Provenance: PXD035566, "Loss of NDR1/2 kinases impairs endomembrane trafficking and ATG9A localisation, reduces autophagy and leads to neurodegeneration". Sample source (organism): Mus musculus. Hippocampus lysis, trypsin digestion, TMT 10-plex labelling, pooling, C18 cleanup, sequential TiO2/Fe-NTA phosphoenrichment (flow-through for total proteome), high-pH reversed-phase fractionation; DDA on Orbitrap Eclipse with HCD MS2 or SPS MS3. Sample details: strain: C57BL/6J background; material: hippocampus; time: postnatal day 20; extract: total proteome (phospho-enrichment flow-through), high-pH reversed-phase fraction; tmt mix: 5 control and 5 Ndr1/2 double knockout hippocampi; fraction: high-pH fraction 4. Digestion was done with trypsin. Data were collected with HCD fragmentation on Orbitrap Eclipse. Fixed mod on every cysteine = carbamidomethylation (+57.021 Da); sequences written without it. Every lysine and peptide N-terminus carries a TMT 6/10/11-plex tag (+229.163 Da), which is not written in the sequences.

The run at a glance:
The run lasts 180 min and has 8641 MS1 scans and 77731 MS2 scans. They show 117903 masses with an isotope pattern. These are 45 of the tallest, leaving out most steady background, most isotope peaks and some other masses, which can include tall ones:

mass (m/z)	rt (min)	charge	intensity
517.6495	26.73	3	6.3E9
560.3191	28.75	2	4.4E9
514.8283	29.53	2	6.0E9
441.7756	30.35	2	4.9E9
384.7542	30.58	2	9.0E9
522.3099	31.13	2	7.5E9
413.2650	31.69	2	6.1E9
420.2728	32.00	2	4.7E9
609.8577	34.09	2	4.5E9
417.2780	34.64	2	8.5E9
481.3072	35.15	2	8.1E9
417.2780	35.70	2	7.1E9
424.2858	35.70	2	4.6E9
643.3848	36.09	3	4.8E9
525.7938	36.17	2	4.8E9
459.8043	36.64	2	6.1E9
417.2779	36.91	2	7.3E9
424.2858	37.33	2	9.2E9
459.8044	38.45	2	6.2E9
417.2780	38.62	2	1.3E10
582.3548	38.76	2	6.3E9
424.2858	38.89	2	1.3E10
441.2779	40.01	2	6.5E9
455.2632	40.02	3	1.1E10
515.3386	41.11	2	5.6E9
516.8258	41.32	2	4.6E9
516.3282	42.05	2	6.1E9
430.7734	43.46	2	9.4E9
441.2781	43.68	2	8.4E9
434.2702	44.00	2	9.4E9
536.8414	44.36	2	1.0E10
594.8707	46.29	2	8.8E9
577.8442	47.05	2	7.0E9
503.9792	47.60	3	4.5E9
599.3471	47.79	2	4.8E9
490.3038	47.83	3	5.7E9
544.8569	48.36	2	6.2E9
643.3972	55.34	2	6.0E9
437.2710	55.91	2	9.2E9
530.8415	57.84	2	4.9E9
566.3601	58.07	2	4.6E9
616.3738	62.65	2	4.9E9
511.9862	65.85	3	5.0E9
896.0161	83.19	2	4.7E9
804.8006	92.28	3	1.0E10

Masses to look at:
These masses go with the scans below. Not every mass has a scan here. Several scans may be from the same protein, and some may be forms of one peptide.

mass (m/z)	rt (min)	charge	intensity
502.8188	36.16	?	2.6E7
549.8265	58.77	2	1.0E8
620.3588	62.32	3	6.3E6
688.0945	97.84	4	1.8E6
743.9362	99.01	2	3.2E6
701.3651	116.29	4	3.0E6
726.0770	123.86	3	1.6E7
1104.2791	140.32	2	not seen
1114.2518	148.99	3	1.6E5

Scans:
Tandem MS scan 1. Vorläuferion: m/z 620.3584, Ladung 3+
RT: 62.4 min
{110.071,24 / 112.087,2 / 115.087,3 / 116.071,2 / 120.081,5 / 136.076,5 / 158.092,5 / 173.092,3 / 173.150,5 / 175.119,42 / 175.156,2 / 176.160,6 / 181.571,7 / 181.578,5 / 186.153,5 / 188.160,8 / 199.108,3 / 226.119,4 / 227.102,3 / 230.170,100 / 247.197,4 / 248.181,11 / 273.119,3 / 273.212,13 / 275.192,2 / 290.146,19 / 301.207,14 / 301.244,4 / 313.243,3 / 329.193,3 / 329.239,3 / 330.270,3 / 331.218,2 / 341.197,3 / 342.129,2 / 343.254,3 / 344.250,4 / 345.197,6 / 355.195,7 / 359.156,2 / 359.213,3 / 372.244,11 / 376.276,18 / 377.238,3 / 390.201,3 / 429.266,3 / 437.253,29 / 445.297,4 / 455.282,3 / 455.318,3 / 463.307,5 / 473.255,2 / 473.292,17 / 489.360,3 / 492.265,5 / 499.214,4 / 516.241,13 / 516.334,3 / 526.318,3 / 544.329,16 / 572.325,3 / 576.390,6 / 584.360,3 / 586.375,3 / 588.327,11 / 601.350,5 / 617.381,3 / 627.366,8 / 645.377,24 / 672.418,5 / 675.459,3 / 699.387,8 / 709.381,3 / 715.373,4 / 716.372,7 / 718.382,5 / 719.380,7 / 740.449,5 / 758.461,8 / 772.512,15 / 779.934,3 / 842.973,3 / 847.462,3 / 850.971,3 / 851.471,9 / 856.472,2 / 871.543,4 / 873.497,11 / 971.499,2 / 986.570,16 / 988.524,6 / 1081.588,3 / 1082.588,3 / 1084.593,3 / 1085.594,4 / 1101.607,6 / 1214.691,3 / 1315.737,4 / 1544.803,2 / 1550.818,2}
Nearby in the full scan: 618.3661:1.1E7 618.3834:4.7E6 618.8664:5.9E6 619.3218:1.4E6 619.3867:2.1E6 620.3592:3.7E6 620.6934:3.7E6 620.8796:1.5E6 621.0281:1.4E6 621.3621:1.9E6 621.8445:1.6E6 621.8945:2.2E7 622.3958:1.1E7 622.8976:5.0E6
Plausible peptides:
1. AATATILDKPEDR	high, 99%
Source protein: D-dopachrome decarboxylase (Ddt, O35215)
Peak labels:
  175.119 y1
  290.146 y2
  516.241 y4
  873.497 y5
  437.253 y5++
  988.524 y6
  1101.607 y7
  1214.691 y8
  1315.737 y9
  779.934 y12++
  301.207 b1
  372.244 b2
  473.292 b3
  544.329 b4
  645.377 b5
  758.461 b6
  871.543 b7
  986.570 b8
  672.418 b9++
  842.973 b12++
  158.092 y1-NH3
  273.119 y2-NH3
  499.214 y4-NH3
  856.472 y5-NH3
  971.499 y6-NH3
  1084.593 y7-NH3
  455.282 b3-H2O
  526.318 b4-H2O
  627.366 b5-H2O
  740.449 b6-H2O
  273.212 a1
  344.250 a2
  445.297 a3
  516.334 a4
  617.381 a5
  173.092 internal-AT
  199.108 internal-PE-CO
  227.102 internal-PE
  342.129 internal-PED
  455.318 internal-KP
  584.360 internal-KPE
  586.375 internal-LDK
  699.387 internal-DKPE
  112.087 imm(R-NH3)
  230.170 intact tag
  1085.594 y7-NH3 M+1

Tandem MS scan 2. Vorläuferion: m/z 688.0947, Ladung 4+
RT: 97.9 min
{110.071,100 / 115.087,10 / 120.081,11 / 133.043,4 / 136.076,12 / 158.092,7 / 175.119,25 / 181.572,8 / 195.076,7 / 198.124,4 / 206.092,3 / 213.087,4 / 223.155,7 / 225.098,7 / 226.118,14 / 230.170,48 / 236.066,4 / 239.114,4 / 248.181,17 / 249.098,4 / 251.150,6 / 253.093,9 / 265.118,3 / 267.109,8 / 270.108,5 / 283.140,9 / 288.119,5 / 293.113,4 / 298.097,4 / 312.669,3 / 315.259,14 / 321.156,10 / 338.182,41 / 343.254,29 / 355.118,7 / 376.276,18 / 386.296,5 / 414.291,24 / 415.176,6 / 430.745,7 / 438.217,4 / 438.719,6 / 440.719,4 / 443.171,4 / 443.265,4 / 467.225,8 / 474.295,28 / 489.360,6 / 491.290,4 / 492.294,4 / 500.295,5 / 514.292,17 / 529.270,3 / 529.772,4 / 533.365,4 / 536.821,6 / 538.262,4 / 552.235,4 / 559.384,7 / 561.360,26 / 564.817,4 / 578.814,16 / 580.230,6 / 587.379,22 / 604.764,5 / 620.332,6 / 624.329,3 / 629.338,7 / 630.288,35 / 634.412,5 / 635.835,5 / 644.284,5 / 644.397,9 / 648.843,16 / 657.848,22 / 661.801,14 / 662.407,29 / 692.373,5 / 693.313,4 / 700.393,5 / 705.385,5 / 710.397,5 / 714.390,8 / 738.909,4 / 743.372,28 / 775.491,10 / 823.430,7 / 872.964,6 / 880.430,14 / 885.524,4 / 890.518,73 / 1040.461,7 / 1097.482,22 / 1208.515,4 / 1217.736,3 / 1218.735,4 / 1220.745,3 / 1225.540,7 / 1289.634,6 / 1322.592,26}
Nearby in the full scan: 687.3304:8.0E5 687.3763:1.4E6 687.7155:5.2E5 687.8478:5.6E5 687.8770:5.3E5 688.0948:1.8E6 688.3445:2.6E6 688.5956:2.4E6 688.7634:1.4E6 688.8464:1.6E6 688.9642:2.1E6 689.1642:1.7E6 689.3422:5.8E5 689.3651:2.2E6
Plausible peptides:
1. LAFTLDHETGLPQGCHIYEYR	high, 99%
Source protein: DIS3-like exonuclease 2 (Dis3l2, Q8CI75)
Peak labels:
  175.119 y1
  338.182 y2
  467.225 y3
  630.288 y4
  743.372 y5
  880.430 y6
  440.719 y6++
  1040.461 y7
  1097.482 y8
  1225.540 y9
  1322.592 y10
  661.801 y10++
  343.254 b1
  414.291 b2
  561.360 b3
  662.407 b4
  775.491 b5
  890.518 b6
  514.292 b7++
  578.814 b8++
  629.338 b9++
  657.848 b10++
  714.390 b11++
  158.092 y1-NH3
  321.156 y2-NH3
  1208.515 y9-NH3
  604.764 y9-NH3++
  644.397 b4-H2O
  620.332 b9-H2O++
  648.843 b10-H2O++
  705.385 b11-H2O++
  315.259 a1
  386.296 a2
  533.365 a3
  634.412 a4
  198.124 internal-PQ-CO
  223.155 internal-HI-CO
  225.098 internal-DH-CO
  226.118 internal-PQ
  239.114 internal-HE-CO
  249.098 internal-HE-H2O
  251.150 internal-HI
  253.093 internal-DH
  265.118 internal-YE-CO
  267.109 internal-HE
  270.108 internal-ETG-H2O
  283.140 internal-PQG
  288.119 internal-ETG
  293.113 internal-YE
  298.097 internal-CH
  355.118 internal-GCH
  443.171 internal-PQGC
  580.230 internal-PQGCH
  693.313 internal-PQGCHI
  110.071 imm(H)
  120.081 imm(F)
  133.043 imm(C(cam))
  136.076 imm(Y)
  230.170 intact tag

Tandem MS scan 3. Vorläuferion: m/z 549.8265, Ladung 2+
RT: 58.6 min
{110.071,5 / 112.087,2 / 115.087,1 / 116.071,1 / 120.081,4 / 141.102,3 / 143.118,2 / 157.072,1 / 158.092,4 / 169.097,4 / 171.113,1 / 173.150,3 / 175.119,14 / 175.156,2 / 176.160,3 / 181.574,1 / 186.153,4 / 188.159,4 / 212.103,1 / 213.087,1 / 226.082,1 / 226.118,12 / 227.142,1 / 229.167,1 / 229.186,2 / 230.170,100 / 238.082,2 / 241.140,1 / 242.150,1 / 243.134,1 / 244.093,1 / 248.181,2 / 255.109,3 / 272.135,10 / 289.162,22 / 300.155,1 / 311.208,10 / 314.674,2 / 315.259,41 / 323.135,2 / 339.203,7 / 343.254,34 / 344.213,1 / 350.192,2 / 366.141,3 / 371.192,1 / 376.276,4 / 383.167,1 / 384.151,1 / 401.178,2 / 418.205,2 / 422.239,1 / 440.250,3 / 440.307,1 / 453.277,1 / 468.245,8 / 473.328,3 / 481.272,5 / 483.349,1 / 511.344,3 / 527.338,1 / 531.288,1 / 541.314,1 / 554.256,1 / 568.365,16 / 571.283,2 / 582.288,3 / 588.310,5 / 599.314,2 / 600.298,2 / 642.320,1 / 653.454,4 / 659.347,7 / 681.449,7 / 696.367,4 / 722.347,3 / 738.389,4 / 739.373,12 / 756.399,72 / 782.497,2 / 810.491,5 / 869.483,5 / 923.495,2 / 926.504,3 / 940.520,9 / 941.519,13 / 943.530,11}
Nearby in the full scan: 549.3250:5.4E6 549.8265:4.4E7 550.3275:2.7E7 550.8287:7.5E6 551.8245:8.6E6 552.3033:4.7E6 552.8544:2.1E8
Plausible peptides:
1. IPAGLENR	high, 99%
Source protein: D-dopachrome decarboxylase (Ddt, O35215)
Peak labels:
  175.119 y1
  289.162 y2
  418.205 y3
  531.288 y4
  588.310 y5
  659.347 y6
  756.399 y7
  343.254 b1
  440.307 b2
  511.344 b3
  568.365 b4
  681.449 b5
  810.491 b6
  158.092 y1-NH3
  272.135 y2-NH3
  401.178 y3-NH3
  571.283 y5-NH3
  642.320 y6-NH3
  738.389 y7-H2O
  739.373 y7-NH3
  315.259 a1
  483.349 a3
  653.454 a5
  782.497 a6
  541.314 precursor-NH3++
  141.102 internal-PA-CO
  143.118 internal-GL-CO
  169.097 internal-PA
  171.113 internal-GL
  226.082 internal-EN-H2O
  226.118 internal-PAG
  242.150 internal-AGL
  243.134 internal-LE
  244.093 internal-EN
  300.155 internal-GLE
  339.203 internal-PAGL
  371.192 internal-AGLE
  468.245 internal-PAGLE
  582.288 internal-PAGLEN
  112.087 imm(R-NH3)
  230.170 intact tag

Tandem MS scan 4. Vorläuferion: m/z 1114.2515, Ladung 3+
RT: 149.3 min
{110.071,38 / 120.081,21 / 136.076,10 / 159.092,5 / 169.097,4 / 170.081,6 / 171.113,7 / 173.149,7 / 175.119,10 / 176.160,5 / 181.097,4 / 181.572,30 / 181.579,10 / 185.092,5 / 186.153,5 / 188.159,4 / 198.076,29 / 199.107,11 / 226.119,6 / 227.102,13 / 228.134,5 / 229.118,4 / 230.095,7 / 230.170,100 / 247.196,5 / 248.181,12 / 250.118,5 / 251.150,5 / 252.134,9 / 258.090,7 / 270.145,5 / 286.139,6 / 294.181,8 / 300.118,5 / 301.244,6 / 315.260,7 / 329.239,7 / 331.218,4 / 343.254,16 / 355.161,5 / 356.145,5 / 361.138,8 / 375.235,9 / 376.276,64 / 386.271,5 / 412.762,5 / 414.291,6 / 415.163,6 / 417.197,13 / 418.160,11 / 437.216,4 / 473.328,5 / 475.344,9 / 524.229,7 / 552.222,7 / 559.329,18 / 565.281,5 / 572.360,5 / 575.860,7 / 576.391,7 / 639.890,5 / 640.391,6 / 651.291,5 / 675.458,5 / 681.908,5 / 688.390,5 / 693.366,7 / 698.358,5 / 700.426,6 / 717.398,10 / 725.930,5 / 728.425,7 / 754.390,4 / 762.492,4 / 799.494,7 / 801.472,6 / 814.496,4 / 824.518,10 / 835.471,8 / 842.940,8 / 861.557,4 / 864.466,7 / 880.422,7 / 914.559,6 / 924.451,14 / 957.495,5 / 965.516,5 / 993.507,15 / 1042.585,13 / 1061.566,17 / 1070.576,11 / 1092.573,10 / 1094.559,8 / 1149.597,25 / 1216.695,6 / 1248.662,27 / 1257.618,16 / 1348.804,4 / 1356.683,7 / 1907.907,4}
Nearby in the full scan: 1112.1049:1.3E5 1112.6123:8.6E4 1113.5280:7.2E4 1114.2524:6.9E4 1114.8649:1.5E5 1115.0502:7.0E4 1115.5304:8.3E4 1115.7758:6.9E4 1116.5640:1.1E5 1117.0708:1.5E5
Plausible peptides:
1. LTDGTFEVGVHIADVSYFVPEGSSLDK	high, 99%
Source protein: DIS3-like exonuclease 2 (Dis3l2, Q8CI75)
Peak labels:
  376.276 y1
  835.471 y6
  1061.566 y8
  343.254 b1
  559.329 b3
  717.398 b5
  864.466 b6
  993.507 b7
  1092.573 b8
  1149.597 b9
  1248.662 b10
  693.366 b11++
  842.940 b14++
  294.181 y3-NH3++
  315.260 a1
  965.516 a7
  286.139 internal-EVG
  437.216 internal-HIAD
  110.071 imm(H)
  120.081 imm(F)
  136.076 imm(Y)
  230.170 intact tag

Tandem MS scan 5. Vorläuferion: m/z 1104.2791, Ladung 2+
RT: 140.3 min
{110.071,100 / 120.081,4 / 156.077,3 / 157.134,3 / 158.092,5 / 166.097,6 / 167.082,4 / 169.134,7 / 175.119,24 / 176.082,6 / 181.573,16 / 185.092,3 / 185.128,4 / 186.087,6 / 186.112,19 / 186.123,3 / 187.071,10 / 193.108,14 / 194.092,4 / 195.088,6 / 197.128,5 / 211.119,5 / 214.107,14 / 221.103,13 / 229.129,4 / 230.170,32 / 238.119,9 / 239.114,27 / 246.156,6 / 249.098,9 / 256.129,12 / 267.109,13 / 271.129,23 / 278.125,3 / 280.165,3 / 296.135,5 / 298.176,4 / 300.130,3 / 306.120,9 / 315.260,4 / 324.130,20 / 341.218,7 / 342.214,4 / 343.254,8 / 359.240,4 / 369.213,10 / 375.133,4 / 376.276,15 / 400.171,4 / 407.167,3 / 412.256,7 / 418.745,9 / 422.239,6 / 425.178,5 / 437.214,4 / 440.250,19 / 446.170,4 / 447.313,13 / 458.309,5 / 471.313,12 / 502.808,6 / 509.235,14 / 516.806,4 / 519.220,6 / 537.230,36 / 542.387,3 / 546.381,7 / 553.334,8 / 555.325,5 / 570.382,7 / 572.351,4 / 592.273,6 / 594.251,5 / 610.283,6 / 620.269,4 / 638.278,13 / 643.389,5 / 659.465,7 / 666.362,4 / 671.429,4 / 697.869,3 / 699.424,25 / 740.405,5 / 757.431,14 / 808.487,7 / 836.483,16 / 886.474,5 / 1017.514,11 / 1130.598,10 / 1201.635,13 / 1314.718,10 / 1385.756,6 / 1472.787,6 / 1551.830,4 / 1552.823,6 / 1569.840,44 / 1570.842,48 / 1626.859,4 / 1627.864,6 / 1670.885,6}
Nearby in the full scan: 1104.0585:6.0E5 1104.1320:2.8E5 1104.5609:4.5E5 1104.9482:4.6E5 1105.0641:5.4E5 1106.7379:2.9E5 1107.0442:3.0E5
Plausible peptides: not identified

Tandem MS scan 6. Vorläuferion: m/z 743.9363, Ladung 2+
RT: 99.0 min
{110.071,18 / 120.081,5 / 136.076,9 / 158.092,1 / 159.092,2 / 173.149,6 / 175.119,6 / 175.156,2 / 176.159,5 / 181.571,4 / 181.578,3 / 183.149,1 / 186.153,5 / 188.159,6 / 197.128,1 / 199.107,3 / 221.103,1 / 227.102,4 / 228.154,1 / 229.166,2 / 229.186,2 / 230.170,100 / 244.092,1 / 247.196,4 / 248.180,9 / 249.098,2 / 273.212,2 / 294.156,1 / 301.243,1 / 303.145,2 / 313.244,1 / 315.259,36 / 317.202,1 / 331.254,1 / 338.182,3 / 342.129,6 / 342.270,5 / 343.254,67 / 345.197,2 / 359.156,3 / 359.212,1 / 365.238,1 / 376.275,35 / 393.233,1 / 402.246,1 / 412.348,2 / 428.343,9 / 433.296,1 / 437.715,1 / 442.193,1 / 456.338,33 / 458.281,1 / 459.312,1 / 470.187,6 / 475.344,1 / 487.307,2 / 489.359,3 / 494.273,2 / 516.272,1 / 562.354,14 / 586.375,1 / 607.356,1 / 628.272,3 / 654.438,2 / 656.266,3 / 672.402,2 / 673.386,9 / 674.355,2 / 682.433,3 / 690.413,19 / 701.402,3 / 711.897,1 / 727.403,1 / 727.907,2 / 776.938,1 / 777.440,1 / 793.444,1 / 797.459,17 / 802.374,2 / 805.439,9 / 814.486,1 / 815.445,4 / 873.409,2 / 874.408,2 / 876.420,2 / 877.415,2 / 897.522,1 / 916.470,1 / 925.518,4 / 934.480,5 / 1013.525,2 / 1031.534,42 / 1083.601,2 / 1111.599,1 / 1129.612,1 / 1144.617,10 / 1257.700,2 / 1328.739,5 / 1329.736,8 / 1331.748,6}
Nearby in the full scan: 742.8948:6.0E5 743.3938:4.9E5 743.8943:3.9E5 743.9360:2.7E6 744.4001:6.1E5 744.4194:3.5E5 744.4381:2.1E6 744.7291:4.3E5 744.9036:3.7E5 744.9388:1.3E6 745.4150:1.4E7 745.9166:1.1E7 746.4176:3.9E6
Plausible peptides:
1. LLPEDQWK	high, 99%
Source protein: DIS3-like exonuclease 2 (Dis3l2, Q8CI75)
Peak labels:
  376.275 y1
  562.354 y2
  690.413 y3
  805.439 y4
  934.480 y5
  1031.534 y6
  516.272 y6++
  1144.617 y7
  343.254 b1
  456.338 b2
  682.433 b4
  797.459 b5
  925.518 b6
  1111.599 b7
  672.402 y3-H2O
  673.386 y3-NH3
  916.470 y5-H2O
  1013.525 y6-H2O
  315.259 a1
  428.343 a2
  654.438 a4
  897.522 a6
  1083.601 a7
  199.107 internal-PE-CO
  227.102 internal-PE
  244.092 internal-DQ
  342.129 internal-PED
  470.187 internal-PEDQ
  656.266 internal-PEDQW
  159.092 imm(W)
  230.170 intact tag

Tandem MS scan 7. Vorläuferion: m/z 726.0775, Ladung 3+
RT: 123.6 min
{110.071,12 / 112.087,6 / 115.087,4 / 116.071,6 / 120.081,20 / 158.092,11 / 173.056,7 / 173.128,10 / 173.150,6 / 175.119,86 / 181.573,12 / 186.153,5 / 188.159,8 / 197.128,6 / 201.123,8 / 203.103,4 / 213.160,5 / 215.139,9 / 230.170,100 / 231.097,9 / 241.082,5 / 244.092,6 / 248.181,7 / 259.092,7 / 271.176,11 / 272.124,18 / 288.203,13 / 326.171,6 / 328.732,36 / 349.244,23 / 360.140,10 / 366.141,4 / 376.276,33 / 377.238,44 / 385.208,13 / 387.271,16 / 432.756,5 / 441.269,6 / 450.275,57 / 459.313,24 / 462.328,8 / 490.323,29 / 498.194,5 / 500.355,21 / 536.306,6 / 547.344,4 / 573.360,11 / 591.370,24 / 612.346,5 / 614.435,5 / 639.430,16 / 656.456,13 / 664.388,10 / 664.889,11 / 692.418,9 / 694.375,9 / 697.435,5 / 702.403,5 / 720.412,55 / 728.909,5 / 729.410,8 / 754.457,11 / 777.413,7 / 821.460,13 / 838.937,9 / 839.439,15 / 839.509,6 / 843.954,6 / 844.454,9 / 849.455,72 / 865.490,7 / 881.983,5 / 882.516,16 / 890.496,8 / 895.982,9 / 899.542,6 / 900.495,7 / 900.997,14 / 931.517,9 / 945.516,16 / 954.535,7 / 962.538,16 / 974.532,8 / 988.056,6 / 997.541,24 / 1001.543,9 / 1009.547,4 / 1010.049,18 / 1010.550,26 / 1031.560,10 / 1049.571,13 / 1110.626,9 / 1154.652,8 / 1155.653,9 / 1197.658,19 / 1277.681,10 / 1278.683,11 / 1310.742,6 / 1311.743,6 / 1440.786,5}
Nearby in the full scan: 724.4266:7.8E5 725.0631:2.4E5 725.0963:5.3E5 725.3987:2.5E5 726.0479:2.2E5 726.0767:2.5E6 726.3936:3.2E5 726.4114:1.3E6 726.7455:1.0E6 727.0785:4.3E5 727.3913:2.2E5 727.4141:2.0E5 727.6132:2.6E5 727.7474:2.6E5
Plausible peptides:
1. FLTEELSLDQDRIVIR	high, 99%
Source protein: D-dopachrome decarboxylase (Ddt, O35215)
Peak labels:
  175.119 y1
  288.203 y2
  387.271 y3
  500.355 y4
  656.456 y5
  328.732 y5++
  899.542 y7
  450.275 y7++
  664.388 y11++
  728.909 y12++
  843.954 y14++
  900.495 y15++
  377.238 b1
  490.323 b2
  591.370 b3
  720.412 b4
  849.455 b5
  962.538 b6
  1049.571 b7
  1277.681 b9
  838.937 b12++
  158.092 y1-NH3
  271.176 y2-NH3
  639.430 y5-NH3
  754.457 y6-NH3
  882.516 y7-NH3
  441.269 y7-H2O++
  997.541 y8-NH3
  1110.626 y9-NH3
  1197.658 y10-NH3
  1310.742 y11-NH3
  573.360 b3-H2O
  702.403 b4-H2O
  1031.560 b7-H2O
  349.244 a1
  462.328 a2
  692.418 a4
  821.460 a5
  173.128 internal-LS-CO
  197.128 internal-LT-H2O
  201.123 internal-LS
  203.103 internal-TE-CO
  213.160 internal-IV
  215.139 internal-LT
  231.097 internal-TE
  241.082 internal-EE-H2O
  244.092 internal-DQ
  259.092 internal-EE
  360.140 internal-TEE
  112.087 imm(R-NH3)
  120.081 imm(F)
  230.170 intact tag
  664.889 y11++ M+1
  729.410 y12++ M+1
  839.439 b12++ M+1
  844.454 y14++ M+1
  900.997 y15++ M+1
  1278.683 b9 M+1
  1311.743 y11-NH3 M+1

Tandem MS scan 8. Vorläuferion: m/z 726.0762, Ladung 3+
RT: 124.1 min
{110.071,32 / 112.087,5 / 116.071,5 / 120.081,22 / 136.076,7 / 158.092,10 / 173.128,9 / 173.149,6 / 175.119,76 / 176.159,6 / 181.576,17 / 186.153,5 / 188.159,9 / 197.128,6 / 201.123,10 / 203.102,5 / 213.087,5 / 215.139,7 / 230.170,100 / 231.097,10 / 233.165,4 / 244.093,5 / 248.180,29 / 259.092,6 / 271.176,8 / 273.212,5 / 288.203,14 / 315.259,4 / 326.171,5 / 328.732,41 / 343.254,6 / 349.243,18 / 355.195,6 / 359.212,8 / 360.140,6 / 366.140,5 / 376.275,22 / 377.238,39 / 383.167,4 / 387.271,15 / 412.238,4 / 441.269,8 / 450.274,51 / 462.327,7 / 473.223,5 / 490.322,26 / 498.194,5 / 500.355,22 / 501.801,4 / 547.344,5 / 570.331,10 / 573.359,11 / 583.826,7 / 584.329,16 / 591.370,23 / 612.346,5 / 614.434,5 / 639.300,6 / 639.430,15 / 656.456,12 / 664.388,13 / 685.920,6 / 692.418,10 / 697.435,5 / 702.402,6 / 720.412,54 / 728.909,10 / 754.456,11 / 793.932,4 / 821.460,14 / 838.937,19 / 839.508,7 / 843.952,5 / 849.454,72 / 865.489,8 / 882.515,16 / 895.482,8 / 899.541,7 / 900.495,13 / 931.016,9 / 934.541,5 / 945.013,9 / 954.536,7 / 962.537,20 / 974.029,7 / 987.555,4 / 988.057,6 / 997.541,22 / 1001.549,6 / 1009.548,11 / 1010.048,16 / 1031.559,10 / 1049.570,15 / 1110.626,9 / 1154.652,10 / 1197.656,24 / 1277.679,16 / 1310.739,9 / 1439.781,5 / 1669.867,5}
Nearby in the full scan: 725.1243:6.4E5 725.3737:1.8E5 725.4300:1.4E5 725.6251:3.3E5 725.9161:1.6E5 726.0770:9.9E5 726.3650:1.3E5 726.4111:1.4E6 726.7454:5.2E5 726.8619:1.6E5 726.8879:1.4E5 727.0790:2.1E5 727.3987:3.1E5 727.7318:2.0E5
Same precursor as scan 7. Recurring here: scan 7's y5, y5++, y7, y7++, y11++, y12++, y14++ and y15++.
Plausible peptides:
1. FLTEELSLDQDRIVIR	high, 99%
Source protein: D-dopachrome decarboxylase (Ddt, O35215)
Peak labels:
  175.119 y1
  288.203 y2
  387.271 y3
  500.355 y4
  656.456 y5
  328.732 y5++
  899.541 y7
  450.274 y7++
  664.388 y11++
  728.909 y12++
  843.952 y14++
  900.495 y15++
  377.238 b1
  490.322 b2
  591.370 b3
  720.412 b4
  849.454 b5
  962.537 b6
  1049.570 b7
  1277.679 b9
  838.937 b12++
  895.482 b13++
  945.013 b14++
  1001.549 b15++
  158.092 y1-NH3
  271.176 y2-NH3
  639.430 y5-NH3
  754.456 y6-NH3
  882.515 y7-NH3
  441.269 y7-H2O++
  997.541 y8-NH3
  1110.626 y9-NH3
  1197.656 y10-NH3
  1310.739 y11-NH3
  1439.781 y12-NH3
  1669.867 y14-NH3
  573.359 b3-H2O
  702.402 b4-H2O
  1031.559 b7-H2O
  349.243 a1
  462.327 a2
  692.418 a4
  821.460 a5
  934.541 a6
  173.128 internal-LS-CO
  197.128 internal-LT-H2O
  201.123 internal-LS
  203.102 internal-TE-CO
  213.087 internal-TE-H2O
  215.139 internal-LT
  231.097 internal-TE
  244.093 internal-DQ
  259.092 internal-EE
  360.140 internal-TEE
  473.223 internal-LTEE
  112.087 imm(R-NH3)
  120.081 imm(F)
  230.170 intact tag

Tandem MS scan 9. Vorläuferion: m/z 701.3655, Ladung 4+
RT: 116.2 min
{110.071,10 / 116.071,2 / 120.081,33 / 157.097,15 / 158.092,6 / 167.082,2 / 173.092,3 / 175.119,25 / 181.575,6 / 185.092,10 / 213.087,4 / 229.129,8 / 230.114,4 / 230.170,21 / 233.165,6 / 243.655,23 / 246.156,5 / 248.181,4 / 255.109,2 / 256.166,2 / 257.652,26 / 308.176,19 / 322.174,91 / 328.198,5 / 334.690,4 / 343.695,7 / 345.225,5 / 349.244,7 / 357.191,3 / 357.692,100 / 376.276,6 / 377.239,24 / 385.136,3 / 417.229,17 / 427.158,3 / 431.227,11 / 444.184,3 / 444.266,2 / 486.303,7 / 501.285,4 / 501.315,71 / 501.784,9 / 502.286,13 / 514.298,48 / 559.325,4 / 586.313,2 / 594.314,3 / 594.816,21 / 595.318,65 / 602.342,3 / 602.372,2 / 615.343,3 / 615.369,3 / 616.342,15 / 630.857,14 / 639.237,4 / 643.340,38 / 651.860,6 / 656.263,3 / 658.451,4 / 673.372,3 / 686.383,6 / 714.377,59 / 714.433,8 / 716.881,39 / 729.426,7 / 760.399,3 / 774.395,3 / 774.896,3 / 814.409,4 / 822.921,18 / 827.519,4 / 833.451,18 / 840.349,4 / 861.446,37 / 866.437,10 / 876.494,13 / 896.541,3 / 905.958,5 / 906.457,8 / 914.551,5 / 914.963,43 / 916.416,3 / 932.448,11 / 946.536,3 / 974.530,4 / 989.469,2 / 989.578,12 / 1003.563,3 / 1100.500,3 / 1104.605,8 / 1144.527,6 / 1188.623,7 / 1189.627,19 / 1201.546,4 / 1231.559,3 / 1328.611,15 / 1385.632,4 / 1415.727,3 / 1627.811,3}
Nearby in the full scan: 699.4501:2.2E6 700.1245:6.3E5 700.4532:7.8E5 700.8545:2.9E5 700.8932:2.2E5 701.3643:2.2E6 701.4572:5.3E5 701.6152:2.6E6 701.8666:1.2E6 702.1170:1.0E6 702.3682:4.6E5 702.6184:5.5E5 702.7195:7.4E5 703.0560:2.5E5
Plausible peptides:
1. FHEAFIPSPDGDRDIFIDGVVAR	high, 99%
Source protein: DIS3-like exonuclease 2 (Dis3l2, Q8CI75)
Peak labels:
  175.119 y1
  246.156 y2
  345.225 y3
  501.315 y5
  616.342 y6
  729.426 y7
  876.494 y8
  989.578 y9
  1104.605 y10
  630.857 y11++
  716.881 y13++
  774.395 y14++
  822.921 y15++
  866.437 y16++
  914.963 y17++
  377.239 b1
  514.298 b2
  257.652 b2++
  643.340 b3
  322.174 b3++
  714.377 b4
  357.692 b4++
  861.446 b5
  431.227 b5++
  974.530 b6
  158.092 y1-NH3
  229.129 y2-NH3
  328.198 y3-NH3
  1415.727 y13-NH3
  1627.811 y15-NH3
  814.409 y15-NH3++
  905.958 y17-H2O++
  906.457 y17-NH3++
  349.244 a1
  486.303 a2
  615.343 a3
  686.383 a4
  833.451 a5
  946.536 a6
  157.097 internal-GV
  167.082 internal-PS-H2O
  185.092 internal-PS
  213.087 internal-PD
  256.166 internal-GVV
  385.136 internal-PDGD
  444.184 internal-DGDR
  656.263 internal-PDGDRD
  110.071 imm(H)
  120.081 imm(F)
  230.170 intact tag
  774.896 y14++ M+1

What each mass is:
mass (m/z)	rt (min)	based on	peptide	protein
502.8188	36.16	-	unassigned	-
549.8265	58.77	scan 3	IPAGLENR	Ddt
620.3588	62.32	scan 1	AATATILDKPEDR	Ddt
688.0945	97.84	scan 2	LAFTLDHETGLPQGCHIYEYR	Dis3l2
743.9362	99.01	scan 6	LLPEDQWK	Dis3l2
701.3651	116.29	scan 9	FHEAFIPSPDGDRDIFIDGVVAR	Dis3l2
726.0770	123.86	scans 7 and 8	FLTEELSLDQDRIVIR	Ddt
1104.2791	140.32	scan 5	unassigned	-
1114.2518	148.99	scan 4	LTDGTFEVGVHIADVSYFVPEGSSLDK	Dis3l2

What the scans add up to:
- Scans 1, 3, 7 and 8: 3 peptides of D-dopachrome decarboxylase (Ddt, O35215). These scans cover residues 15-22, 25-37 and 84-99 of its 118 residues.
- Scans 2, 4, 6 and 9: 4 peptides of DIS3-like exonuclease 2 (Dis3l2, Q8CI75). These scans cover residues 80-102, 115-122, 397-423 and 554-574 of its 870 residues.